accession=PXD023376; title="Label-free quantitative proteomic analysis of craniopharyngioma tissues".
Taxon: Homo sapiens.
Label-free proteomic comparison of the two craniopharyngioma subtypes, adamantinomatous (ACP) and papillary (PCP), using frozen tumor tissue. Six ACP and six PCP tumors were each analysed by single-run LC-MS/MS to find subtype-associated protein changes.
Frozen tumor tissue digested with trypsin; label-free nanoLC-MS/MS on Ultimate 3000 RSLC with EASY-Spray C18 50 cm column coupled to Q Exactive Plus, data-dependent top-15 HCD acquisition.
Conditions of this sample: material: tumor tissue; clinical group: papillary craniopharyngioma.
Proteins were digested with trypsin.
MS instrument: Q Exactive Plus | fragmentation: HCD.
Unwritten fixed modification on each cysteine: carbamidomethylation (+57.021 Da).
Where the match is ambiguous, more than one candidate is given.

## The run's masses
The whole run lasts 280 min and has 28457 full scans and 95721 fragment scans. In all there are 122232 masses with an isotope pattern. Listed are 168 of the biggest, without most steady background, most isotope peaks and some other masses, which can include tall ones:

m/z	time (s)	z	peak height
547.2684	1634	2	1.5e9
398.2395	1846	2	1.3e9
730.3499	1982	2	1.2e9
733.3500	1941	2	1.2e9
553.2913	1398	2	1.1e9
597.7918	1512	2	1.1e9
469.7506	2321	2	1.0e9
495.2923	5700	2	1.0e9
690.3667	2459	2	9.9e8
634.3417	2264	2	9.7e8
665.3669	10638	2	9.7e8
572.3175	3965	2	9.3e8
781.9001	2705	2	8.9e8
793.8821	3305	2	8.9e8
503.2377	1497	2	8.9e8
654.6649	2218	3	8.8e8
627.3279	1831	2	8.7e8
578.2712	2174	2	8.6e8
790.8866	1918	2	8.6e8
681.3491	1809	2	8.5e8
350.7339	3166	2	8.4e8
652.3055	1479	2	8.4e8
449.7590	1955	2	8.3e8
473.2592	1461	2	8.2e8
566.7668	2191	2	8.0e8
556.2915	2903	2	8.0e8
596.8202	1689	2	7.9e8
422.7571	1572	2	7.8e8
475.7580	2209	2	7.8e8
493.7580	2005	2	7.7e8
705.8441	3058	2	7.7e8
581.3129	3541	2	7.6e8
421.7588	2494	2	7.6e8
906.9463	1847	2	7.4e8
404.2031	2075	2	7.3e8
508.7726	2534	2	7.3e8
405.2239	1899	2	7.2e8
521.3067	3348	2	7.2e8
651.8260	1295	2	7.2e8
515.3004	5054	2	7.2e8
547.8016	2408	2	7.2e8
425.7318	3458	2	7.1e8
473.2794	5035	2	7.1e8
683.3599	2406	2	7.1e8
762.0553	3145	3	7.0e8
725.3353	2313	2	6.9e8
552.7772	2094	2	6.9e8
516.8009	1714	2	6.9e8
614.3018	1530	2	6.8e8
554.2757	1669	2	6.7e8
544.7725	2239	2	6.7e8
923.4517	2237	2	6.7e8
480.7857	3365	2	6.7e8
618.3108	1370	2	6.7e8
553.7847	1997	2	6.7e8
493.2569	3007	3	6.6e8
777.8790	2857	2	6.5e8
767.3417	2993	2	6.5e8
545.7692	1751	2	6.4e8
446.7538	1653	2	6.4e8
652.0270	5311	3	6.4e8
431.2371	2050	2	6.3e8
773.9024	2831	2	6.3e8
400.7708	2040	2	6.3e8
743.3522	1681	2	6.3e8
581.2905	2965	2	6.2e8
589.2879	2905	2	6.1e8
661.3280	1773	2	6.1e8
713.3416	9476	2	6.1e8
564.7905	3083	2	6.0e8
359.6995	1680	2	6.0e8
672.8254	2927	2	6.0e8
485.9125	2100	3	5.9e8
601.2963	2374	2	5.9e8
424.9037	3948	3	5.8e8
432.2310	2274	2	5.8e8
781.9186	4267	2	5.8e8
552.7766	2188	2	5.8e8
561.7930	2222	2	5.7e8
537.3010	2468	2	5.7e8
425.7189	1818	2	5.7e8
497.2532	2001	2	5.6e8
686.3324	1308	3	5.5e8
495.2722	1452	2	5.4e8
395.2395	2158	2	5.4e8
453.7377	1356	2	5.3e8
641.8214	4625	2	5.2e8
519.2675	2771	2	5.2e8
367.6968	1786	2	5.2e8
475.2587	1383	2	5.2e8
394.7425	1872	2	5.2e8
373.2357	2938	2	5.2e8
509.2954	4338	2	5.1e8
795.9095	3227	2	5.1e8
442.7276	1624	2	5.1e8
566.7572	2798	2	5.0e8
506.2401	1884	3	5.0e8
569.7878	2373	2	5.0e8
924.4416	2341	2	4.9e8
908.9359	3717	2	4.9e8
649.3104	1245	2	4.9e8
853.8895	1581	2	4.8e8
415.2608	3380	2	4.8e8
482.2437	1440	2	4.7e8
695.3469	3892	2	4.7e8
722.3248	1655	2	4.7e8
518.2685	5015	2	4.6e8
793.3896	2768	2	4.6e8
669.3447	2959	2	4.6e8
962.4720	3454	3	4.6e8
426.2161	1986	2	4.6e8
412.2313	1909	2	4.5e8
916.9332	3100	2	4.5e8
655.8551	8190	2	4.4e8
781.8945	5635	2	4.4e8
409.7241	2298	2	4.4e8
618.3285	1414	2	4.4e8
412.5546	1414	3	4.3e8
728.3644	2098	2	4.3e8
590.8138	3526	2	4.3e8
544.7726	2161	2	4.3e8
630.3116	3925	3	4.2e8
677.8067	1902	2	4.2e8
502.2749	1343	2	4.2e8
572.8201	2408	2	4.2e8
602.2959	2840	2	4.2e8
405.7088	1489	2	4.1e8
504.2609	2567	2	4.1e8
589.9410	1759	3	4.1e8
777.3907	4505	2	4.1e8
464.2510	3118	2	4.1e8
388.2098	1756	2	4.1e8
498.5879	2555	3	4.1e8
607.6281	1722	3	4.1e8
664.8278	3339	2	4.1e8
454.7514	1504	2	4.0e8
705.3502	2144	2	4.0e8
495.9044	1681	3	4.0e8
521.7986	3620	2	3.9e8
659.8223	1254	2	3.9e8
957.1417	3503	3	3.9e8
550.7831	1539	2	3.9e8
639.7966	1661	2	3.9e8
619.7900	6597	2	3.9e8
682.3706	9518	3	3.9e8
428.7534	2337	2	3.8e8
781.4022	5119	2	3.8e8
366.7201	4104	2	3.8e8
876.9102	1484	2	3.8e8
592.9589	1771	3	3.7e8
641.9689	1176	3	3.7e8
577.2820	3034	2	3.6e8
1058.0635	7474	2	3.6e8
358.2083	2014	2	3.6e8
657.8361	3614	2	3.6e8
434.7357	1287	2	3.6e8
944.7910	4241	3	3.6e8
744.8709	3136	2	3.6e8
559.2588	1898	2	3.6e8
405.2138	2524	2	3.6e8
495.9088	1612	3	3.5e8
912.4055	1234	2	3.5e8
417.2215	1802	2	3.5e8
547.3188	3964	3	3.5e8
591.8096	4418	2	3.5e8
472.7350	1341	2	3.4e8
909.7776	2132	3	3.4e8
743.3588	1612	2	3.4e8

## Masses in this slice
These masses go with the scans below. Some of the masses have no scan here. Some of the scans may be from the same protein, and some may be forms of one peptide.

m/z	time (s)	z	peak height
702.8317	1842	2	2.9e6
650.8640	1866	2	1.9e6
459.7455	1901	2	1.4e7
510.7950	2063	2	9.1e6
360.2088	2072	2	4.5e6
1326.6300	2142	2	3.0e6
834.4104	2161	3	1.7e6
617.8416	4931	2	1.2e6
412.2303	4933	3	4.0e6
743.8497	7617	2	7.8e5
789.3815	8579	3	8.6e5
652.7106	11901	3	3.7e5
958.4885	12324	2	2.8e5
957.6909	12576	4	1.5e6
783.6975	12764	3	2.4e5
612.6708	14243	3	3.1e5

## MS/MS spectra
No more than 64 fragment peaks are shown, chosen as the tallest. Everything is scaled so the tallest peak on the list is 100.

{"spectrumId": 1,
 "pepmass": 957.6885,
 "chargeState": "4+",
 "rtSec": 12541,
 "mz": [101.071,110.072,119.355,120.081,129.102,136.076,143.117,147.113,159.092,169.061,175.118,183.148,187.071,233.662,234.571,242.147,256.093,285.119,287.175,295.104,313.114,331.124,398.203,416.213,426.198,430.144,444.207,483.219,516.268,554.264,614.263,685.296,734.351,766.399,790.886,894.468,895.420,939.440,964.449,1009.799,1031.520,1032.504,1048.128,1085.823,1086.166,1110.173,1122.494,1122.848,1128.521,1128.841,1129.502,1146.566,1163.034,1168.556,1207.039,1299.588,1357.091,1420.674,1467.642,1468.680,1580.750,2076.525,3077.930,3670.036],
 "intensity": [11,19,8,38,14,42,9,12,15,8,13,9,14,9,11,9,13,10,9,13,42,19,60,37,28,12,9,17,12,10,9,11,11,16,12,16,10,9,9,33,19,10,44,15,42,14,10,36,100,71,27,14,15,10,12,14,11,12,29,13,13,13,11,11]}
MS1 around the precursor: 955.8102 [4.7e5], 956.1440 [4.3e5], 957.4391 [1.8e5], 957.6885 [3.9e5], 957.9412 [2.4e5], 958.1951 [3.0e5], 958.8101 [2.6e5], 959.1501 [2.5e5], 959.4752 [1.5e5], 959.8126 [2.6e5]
Hits:
1. EGSGIGAIDSNLDWSHNFTNMLGYTDHQFTELTR as its M+1 isotope: uncertain
2. EGSGIGAIDSN(+0.98)LDWSHNFTNMLGYTDHQFTELTR: outside chance
The 1 Da shift has two readings: isotope or deamidation.
Protein: Citrate synthase, mitochondrial (CS, O75390)
Annotation (top candidate): 175.12 [y_1 +R] | 766.40 [y_6] | 894.47 [y_7 +Q] | 1031.52 [y_8 +H] | 516.27 [y_8(2+)] | 1146.57 [y_9 +D] | 734.35 [y_12(2+) +GYT] | 1580.75 [y_13 +L] | 790.89 [y_13(2+)] | 1163.03 [y_19(2+)] | 1299.59 [y_21(2+) +WS] | 1357.09 [y_22(2+) +D] | 1009.80 [y_25(3+) +SNL] | 1048.13 [y_26(3+) +D] | 1085.82 [y_27(3+) +I] | 1128.52 [y_29(3+) +GA] | 187.07 [b_2 +EG] | 331.12 [b_4 +SG] | 444.21 [b_5 +I] | 169.06 [b_2-H2O] | 256.09 [b_3-H2O] | 313.11 [b_4-H2O] | 426.20 [b_5-H2O] | 483.22 [b_6-H2O] | 554.26 [b_7-H2O] | 416.21 [a_5] | 242.15 [internal IGA] | 101.07 [Q immonium] | 110.07 [H immonium] | 120.08 [F immonium] | 136.08 [Y immonium] | 159.09 [W immonium] | 1086.17 [y_27(3+) isotope]

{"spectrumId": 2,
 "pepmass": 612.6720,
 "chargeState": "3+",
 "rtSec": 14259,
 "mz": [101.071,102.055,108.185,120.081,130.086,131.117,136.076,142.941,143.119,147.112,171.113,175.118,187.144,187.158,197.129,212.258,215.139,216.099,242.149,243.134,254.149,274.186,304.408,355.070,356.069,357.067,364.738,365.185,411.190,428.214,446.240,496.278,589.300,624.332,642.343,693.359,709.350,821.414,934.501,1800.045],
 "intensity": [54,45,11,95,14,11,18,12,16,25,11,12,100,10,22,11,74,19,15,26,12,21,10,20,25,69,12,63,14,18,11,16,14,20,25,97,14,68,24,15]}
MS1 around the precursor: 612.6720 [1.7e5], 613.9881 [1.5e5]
Hits:
1. LTITGENLGLRFEDVR as its M+3 isotope: uncertain
Protein: Plexin-A1 (PLXNA1, Q9UIW2), if the peptide is right
Annotation: 175.12 [y_1 +R] | 274.19 [y_2 +V] | 821.41 [y_6] | 934.50 [y_7 +L] | 496.28 [y_8(2+) +G] | 215.14 [b_2 +LT] | 197.13 [b_2-H2O] | 187.14 [a_2] | 102.06 [E immonium] | 120.08 [F immonium]

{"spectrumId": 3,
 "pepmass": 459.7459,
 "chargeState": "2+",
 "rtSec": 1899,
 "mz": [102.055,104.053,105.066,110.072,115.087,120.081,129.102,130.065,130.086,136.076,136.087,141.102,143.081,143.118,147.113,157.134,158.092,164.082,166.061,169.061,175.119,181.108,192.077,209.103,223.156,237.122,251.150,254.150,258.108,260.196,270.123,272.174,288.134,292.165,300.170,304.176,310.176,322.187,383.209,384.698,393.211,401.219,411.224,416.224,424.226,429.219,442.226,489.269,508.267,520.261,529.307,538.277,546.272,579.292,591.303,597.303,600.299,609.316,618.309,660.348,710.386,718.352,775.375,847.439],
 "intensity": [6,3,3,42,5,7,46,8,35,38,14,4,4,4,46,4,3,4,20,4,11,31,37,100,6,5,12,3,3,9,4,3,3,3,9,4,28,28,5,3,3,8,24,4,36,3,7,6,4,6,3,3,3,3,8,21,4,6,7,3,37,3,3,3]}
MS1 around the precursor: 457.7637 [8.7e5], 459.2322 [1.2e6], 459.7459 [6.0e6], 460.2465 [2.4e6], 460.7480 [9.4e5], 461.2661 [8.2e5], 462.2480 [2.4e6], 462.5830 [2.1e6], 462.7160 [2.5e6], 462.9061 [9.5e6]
Hits:
1. AHLWTYK: secure
Protein: Epidermal retinol dehydrogenase 2 (SDR16C5, Q8N3Y7)
Annotation: 147.11 [y_1 +K] | 310.18 [y_2 +Y] | 411.22 [y_3 +T] | 597.30 [y_4 +W] | 710.39 [y_5 +L] | 847.44 [y_6 +H] | 424.23 [y_6(2+)] | 209.10 [b_2 +AH] | 322.19 [b_3 +L] | 508.27 [b_4 +W] | 609.32 [b_5 +T] | 129.10 [y_1-H2O] | 130.09 [y_1-NH3] | 292.17 [y_2-H2O] | 393.21 [y_3-H2O] | 579.29 [y_4-H2O] | 304.18 [b_3-H2O] | 591.30 [b_5-H2O] | 181.11 [a_2] | 223.16 [internal HL-CO] | 251.15 [internal HL] | 270.12 [internal WT-H2O] | 288.13 [internal WT] | 300.17 [internal LW] | 383.21 [internal LWT-H2O] | 401.22 [internal LWT] | 538.28 [internal HLWT] | 110.07 [H immonium] | 136.08 [Y immonium]
Probably co-isolated: AADMLSGPR, 2+, precursor 459.23. Ions: 143.08 [b_2] | 175.12 [y_1] | 258.11 [b_3] | 272.17 [y_2] | 416.22 [y_4] | 529.31 [y_5] | 660.35 [y_6] | 775.38 [y_7]

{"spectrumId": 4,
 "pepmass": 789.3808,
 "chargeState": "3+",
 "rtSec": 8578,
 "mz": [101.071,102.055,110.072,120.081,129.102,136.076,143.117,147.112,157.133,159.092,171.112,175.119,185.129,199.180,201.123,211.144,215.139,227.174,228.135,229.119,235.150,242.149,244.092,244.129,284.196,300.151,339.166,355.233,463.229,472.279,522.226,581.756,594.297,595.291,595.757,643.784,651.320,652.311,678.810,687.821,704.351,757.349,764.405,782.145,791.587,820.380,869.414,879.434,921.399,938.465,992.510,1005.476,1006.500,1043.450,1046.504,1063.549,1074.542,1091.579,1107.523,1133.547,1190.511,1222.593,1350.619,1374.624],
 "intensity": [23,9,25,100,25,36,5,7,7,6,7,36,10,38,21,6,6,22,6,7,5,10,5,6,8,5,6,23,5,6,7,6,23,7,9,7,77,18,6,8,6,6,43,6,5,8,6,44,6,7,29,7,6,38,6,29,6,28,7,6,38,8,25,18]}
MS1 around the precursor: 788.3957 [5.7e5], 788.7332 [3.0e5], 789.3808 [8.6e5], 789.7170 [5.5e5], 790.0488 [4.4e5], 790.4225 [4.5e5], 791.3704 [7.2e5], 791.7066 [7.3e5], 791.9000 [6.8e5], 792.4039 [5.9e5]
Hits:
1. RTPDGTENGDFLALDLGGTNFR: probable
Protein: Hexokinase-1 (HK1, P19367)
Annotation: 175.12 [y_1 +R] | 594.30 [y_5] | 651.32 [y_6 +G] | 764.41 [y_7 +L] | 879.43 [y_8 +D] | 992.51 [y_9 +L] | 1063.55 [y_10 +A] | 757.35 [b_7] | 1043.45 [b_10 +NGD] | 522.23 [b_10(2+)] | 1190.51 [b_11 +F] | 595.76 [b_11(2+)] | 652.31 [b_12(2+) +L] | 1374.62 [b_13 +A] | 687.82 [b_13(2+)] | 1046.50 [y_20-NH3(2+)] | 643.78 [b_12-NH3(2+)] | 678.81 [b_13-H2O(2+)] | 143.12 [internal LG-CO] | 157.13 [internal LA-CO] | 171.11 [internal LG] | 185.13 [internal LA] | 201.12 [internal LD-CO] | 228.14 [internal LGG] | 229.12 [internal LD] | 244.09 [internal EN] | 102.06 [E immonium] | 120.08 [F immonium]

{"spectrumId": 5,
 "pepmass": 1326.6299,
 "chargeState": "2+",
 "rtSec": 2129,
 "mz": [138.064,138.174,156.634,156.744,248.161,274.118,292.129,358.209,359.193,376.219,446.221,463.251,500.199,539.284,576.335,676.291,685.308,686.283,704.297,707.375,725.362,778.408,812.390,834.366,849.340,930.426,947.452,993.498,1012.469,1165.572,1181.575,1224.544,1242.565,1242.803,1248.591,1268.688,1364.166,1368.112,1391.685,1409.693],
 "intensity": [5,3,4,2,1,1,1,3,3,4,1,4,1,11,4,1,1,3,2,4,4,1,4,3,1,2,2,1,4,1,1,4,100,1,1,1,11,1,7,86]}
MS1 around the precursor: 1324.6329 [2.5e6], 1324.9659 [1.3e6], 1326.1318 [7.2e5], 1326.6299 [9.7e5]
Hits:
1. HSVMMTFLSNM(+15.99)LRDDGGFEYKR as its M+2 isotope: outside chance
Protein: Coatomer subunit gamma-2 (COPG2, Q9UBF2), if the peptide is right
Annotation: 1242.57 [y_10] | 834.37 [b_7] | 947.45 [b_8 +L] | 725.36 [y_5-NH3] | 1248.59 [y_21-NH3(2+)]

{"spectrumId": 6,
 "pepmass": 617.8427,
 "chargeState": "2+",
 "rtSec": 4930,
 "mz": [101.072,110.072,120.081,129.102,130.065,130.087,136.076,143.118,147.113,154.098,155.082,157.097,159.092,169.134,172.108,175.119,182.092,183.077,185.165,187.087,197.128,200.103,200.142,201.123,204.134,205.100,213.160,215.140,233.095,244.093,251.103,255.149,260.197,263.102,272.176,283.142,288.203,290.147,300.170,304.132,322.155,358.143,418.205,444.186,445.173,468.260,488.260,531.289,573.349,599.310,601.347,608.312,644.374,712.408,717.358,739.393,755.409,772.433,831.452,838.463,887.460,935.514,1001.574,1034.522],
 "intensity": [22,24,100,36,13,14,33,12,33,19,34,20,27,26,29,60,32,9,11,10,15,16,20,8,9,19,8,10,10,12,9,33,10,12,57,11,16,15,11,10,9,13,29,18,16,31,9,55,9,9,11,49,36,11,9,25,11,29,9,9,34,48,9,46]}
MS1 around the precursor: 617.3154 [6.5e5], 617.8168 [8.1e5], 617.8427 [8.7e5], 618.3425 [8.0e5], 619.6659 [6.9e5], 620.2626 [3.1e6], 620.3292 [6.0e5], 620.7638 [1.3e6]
Hits:
1. WLPVGPHIMGK: secure
Protein: Thiol S-methyltransferase TMT1B (TMT1B, Q6UX53)
Annotation: 147.11 [y_1 +K] | 204.13 [y_2 +G] | 739.39 [y_7] | 838.46 [y_8 +V] | 935.51 [y_9 +P] | 468.26 [y_9(2+)] | 300.17 [b_2 +WL] | 129.10 [y_1-H2O] | 130.09 [y_1-NH3] | 272.18 [a_2] | 488.26 [internal PVGPH] | 601.35 [internal PVGPHI] | 110.07 [H immonium] | 159.09 [W immonium]
Probably co-isolated: QAFDQILQDR, 2+, precursor 617.31. Ions: 175.12 [y_1] | 200.10 [b_2] | 290.15 [y_2] | 418.21 [y_3] | 531.29 [y_4] | 644.37 [y_5] | 772.43 [y_6] | 887.46 [y_7] | 1034.52 [y_8]

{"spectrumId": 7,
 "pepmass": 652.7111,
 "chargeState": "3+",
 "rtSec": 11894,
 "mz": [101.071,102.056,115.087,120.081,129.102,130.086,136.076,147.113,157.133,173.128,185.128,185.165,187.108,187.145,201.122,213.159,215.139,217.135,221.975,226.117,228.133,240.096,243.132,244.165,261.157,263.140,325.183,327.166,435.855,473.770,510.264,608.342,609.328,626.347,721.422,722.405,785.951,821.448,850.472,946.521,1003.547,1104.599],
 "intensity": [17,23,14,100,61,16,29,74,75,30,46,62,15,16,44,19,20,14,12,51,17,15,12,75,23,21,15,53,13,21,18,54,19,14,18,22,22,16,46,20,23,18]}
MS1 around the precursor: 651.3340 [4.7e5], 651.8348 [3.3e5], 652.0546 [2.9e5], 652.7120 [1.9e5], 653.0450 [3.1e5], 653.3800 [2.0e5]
Hits:
1. IVENLGILTGPQLFSLNK: secure
Protein: Epidermal growth factor receptor kinase substrate 8-like protein 2 (EPS8L2, Q9H6S3)
Annotation: 147.11 [y_1 +K] | 261.16 [y_2 +N] | 608.34 [y_5 +FSL] | 721.42 [y_6 +L] | 946.52 [y_8 +PQ] | 473.77 [y_8(2+)] | 1003.55 [y_9 +G] | 1104.60 [y_10 +T] | 213.16 [b_2 +IV] | 626.35 [b_6] | 129.10 [y_1-H2O] | 130.09 [y_1-NH3] | 609.33 [b_6-NH3] | 722.41 [b_7-NH3] | 185.17 [a_2] | 101.07 [Q immonium] | 102.06 [E immonium] | 120.08 [F immonium]

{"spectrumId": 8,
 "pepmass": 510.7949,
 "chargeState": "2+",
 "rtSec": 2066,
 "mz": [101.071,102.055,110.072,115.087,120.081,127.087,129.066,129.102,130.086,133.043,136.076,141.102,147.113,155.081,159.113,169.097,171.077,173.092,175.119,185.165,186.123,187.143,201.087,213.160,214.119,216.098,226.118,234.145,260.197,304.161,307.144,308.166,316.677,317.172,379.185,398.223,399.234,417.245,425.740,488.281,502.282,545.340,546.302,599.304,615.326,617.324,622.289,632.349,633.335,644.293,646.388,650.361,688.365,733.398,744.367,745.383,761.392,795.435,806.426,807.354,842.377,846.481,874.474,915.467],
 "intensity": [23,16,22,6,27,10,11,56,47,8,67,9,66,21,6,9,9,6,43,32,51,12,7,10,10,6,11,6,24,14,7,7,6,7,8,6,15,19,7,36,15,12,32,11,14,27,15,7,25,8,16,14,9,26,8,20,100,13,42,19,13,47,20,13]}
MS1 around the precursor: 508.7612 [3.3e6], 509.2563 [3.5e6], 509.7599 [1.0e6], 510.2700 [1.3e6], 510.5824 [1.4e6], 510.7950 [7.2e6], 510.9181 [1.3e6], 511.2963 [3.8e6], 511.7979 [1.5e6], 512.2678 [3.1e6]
Hits:
1. RELFSQIK: probable
Protein: Thiol S-methyltransferase TMT1B (TMT1B, Q6UX53)
Annotation: 147.11 [y_1 +K] | 260.20 [y_2 +I] | 399.23 [b_3 +REL] | 546.30 [b_4 +F] | 633.34 [b_5 +S] | 317.17 [b_5(2+)] | 761.39 [b_6 +Q] | 874.47 [b_7 +I] | 129.10 [y_1-H2O] | 130.09 [y_1-NH3] | 615.33 [b_5-H2O] | 308.17 [b_5-H2O(2+)] | 744.37 [b_6-NH3] | 733.40 [a_6] | 846.48 [a_7] | 502.28 [precursor-NH3(2+)] | 101.07 [Q immonium] | 102.06 [E immonium] | 120.08 [F immonium]

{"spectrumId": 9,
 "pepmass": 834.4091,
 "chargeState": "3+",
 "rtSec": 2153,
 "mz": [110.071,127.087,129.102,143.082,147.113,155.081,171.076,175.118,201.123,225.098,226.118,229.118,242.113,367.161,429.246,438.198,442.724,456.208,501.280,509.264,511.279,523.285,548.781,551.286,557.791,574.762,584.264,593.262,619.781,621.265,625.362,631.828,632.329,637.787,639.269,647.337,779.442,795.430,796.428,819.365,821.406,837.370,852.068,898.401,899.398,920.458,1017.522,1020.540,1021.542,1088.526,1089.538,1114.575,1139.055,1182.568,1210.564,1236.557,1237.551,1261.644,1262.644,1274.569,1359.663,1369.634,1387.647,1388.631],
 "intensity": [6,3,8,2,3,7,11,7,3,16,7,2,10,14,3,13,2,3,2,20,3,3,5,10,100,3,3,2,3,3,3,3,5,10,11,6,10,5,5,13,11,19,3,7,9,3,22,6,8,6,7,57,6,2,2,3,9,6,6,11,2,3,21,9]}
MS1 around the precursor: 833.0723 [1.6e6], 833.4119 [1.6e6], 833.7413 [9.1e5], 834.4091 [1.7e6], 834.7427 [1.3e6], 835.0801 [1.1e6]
Hits:
1. HSPTSEPTPPGDALPPVSSPHTHR: probable
Protein: Epidermal growth factor receptor kinase substrate 8-like protein 2 (EPS8L2, Q9H6S3)
Annotation: 175.12 [y_1 +R] | 647.34 [y_5] | 821.41 [y_7 +SS] | 920.46 [y_8 +V] | 1017.52 [y_9 +P] | 509.26 [y_9(2+)] | 1114.58 [y_10 +P] | 557.79 [y_10(2+)] | 1139.06 [y_22(2+)] | 1182.57 [y_23(2+) +S] | 225.10 [b_2 +HS] | 639.27 [b_6] | 837.37 [b_8 +PT] | 1274.57 [b_13] | 637.79 [b_13(2+)] | 1387.65 [b_14 +L] | 548.78 [y_10-H2O(2+)] | 621.27 [b_6-H2O] | 819.37 [b_8-H2O] | 593.26 [b_12-H2O(2+)] | 1369.63 [b_14-H2O] | 127.09 [internal PG-CO] | 155.08 [internal PG] | 367.16 [internal PPGD] | 438.20 [internal PPGDA] | 551.29 [internal PPGDAL] | 110.07 [H immonium]

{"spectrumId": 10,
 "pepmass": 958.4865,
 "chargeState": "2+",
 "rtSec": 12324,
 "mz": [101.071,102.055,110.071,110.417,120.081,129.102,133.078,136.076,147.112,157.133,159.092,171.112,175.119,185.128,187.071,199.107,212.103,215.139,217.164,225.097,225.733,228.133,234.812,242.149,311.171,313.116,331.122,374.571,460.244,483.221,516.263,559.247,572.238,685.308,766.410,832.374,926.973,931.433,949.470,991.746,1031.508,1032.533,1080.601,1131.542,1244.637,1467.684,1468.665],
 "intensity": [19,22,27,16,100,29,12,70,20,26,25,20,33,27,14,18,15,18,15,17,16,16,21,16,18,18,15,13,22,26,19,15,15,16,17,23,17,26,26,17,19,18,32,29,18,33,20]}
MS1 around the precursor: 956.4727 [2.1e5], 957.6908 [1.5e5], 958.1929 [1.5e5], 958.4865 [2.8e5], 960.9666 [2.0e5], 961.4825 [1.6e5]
Hits:
1. AIVDCIISIVEENPESK: secure
Protein: Coatomer subunit gamma-2 (COPG2, Q9UBF2)
Annotation: 147.11 [y_1 +K] | 460.24 [y_4 +PES] | 832.37 [y_7 +EEN] | 931.43 [y_8 +V] | 1131.54 [y_10 +SI] | 1244.64 [y_11 +I] | 185.13 [b_2 +AI] | 559.25 [b_5 +VDC] | 129.10 [y_1-H2O] | 685.31 [y_6-H2O] | 157.13 [a_2] | 949.47 [precursor-H2O(2+)] | 102.06 [E immonium]

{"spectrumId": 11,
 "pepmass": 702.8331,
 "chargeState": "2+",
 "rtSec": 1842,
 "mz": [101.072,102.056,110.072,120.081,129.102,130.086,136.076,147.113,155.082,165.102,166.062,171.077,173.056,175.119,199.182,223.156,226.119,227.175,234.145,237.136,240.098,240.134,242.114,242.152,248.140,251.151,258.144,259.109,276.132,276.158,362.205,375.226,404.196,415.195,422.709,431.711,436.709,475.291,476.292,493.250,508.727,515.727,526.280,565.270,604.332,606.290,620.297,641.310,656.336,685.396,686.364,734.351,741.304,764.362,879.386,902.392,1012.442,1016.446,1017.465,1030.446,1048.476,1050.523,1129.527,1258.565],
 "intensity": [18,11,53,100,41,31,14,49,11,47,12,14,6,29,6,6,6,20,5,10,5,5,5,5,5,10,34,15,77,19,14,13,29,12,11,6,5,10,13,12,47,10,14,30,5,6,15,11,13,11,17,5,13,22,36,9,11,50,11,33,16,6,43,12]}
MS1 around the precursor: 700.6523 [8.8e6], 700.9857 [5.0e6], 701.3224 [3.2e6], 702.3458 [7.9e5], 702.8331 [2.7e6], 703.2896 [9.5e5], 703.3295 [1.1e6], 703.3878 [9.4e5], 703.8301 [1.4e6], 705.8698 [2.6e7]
Hits:
1. FQLHDCTQVEK: secure
Protein: Receptor-type tyrosine-protein phosphatase C (PTPRC, P08575)
Annotation: 147.11 [y_1 +K] | 276.16 [y_2 +E] | 375.23 [y_3 +V] | 604.33 [y_5 +TQ] | 764.36 [y_6 +C] | 879.39 [y_7 +D] | 1016.45 [y_8 +H] | 508.73 [y_8(2+)] | 565.27 [y_9(2+) +L] | 276.13 [b_2 +FQ] | 526.28 [b_4 +LH] | 641.31 [b_5 +D] | 902.39 [b_7 +CT] | 1030.45 [b_8 +Q] | 515.73 [b_8(2+)] | 1129.53 [b_9 +V] | 1258.57 [b_10 +E] | 129.10 [y_1-H2O] | 130.09 [y_1-NH3] | 258.14 [y_2-H2O] | 620.30 [y_10-H2O(2+)] | 259.11 [b_2-NH3] | 1012.44 [b_8-H2O] | 248.14 [a_2] | 223.16 [internal LH-CO] | 242.15 [internal QL] | 251.15 [internal LH] | 101.07 [Q immonium] | 102.06 [E immonium] | 110.07 [H immonium] | 120.08 [F immonium]

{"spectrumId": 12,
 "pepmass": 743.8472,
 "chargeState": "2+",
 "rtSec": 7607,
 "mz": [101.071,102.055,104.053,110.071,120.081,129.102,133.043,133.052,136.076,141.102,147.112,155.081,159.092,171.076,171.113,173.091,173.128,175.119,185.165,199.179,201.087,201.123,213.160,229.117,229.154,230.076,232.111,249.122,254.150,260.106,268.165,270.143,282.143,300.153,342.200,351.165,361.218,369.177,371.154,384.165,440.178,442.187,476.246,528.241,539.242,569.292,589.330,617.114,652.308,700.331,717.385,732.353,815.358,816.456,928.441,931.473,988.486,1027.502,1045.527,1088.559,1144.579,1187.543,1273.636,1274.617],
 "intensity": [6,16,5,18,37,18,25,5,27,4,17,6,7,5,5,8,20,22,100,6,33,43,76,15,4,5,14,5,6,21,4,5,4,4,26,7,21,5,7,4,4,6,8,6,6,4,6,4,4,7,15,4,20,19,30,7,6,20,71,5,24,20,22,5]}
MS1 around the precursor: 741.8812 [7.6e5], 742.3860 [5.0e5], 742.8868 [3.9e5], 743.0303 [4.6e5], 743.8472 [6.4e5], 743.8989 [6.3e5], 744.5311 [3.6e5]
Hits:
1. EAVCVIDMSSFTK: secure
Protein: Pyruvate dehydrogenase phosphatase regulatory subunit, mitochondrial (PDPR, Q8NCN5)
Annotation: 147.11 [y_1 +K] | 569.29 [y_5] | 700.33 [y_6 +M] | 815.36 [y_7 +D] | 928.44 [y_8 +I] | 1027.50 [y_9 +V] | 1187.54 [y_10 +C] | 201.09 [b_2 +EA] | 300.15 [b_3 +V] | 129.10 [y_1-H2O] | 282.14 [b_3-H2O] | 102.06 [a_1] | 173.09 [a_2] | 104.05 [M immonium] | 120.08 [F immonium] | 133.04 [C(cam) immonium]

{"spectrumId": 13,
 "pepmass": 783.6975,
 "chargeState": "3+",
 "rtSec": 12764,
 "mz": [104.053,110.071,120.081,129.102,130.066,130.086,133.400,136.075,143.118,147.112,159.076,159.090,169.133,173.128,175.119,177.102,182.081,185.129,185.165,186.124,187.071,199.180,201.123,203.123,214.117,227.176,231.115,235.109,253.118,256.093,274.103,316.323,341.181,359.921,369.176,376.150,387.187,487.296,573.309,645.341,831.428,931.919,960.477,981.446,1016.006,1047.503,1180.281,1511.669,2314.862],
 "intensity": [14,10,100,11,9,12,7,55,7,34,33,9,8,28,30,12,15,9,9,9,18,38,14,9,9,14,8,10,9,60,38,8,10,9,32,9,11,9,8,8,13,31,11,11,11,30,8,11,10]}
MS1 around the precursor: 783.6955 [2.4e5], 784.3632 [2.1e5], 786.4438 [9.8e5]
Hits: no confident match

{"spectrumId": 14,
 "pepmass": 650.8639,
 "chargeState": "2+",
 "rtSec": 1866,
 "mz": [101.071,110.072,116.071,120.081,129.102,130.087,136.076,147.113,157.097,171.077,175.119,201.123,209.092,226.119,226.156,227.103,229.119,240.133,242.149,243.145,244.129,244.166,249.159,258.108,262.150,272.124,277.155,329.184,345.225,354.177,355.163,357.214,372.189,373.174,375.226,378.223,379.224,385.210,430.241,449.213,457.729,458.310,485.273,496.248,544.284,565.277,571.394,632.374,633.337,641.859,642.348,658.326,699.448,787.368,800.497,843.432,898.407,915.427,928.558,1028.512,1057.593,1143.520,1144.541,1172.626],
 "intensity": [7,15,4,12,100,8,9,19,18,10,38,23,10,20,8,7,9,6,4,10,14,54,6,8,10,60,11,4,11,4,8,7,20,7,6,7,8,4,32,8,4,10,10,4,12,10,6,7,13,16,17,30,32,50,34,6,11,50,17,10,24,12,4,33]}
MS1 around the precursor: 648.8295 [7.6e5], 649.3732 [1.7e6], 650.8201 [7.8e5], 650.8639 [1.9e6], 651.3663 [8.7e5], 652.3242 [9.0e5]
Hits:
1. KDEQTGAIIVAR: secure
Protein: MAGUK p55 subfamily member 7 (MPP7, Q5T2T1)
Annotation: 175.12 [y_1 +R] | 345.23 [y_3 +VA] | 458.31 [y_4 +I] | 571.39 [y_5 +I] | 699.45 [y_7 +GA] | 800.50 [y_8 +T] | 928.56 [y_9 +Q] | 1057.59 [y_10 +E] | 1172.63 [y_11 +D] | 244.13 [b_2 +KD] | 373.17 [b_3 +E] | 843.43 [b_8] | 226.12 [b_2-H2O] | 227.10 [b_2-NH3] | 355.16 [b_3-H2O] | 641.86 [precursor-H2O(2+)] | 642.35 [precursor-NH3(2+)] | 242.15 [internal GAI] | 101.07 [Q immonium]
Probably co-isolated: GVDLQENNPASR, 2+, precursor 650.32. Ions: 157.10 [b_2] | 262.15 [y_2] | 272.12 [b_3] | 385.21 [b_4] | 430.24 [y_4] | 544.28 [y_5] | 658.33 [y_6] | 787.37 [y_7] | 915.43 [y_8] | 1028.51 [y_9]

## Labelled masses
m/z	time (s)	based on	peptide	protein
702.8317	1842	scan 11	FQLHDCTQVEK	PTPRC
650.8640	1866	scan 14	KDEQTGAIIVAR	MPP7
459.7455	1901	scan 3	AHLWTYK	SDR16C5
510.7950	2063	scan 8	RELFSQIK	TMT1B
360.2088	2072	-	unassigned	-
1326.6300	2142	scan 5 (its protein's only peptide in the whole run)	HSVMMTFLSNM(+15.99)LRDDGGFEYKR as its M+2 isotope (only a guess)	COPG2, if the peptide is right (rests on one peptide)
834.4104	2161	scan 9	HSPTSEPTPPGDALPPVSSPHTHR	EPS8L2
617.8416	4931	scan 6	WLPVGPHIMGK	TMT1B
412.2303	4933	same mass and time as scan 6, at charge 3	WLPVGPHIMGK	TMT1B
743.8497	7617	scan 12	EAVCVIDMSSFTK	PDPR
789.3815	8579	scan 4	RTPDGTENGDFLALDLGGTNFR	HK1
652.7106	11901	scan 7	IVENLGILTGPQLFSLNK	EPS8L2
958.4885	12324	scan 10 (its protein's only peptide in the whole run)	AIVDCIISIVEENPESK	COPG2 (rests on one peptide)
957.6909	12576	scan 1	EGSGIGAIDSNLDWSHNFTNMLGYTDHQFTELTR as its M+1 isotope (uncertain)	CS
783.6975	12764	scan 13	unassigned	-
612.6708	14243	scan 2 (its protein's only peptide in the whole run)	LTITGENLGLRFEDVR as its M+3 isotope (uncertain)	PLXNA1, if the peptide is right (rests on one peptide)

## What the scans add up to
- Scans 6 and 8: 2 peptides of Thiol S-methyltransferase TMT1B (TMT1B, Q6UX53). These scans cover residues 56-63 and 231-241 of its 244 residues.
- Scans 7 and 9: 2 peptides of Epidermal growth factor receptor kinase substrate 8-like protein 2 (EPS8L2, Q9H6S3). These scans cover residues 462-485 and 646-663 of its 715 residues.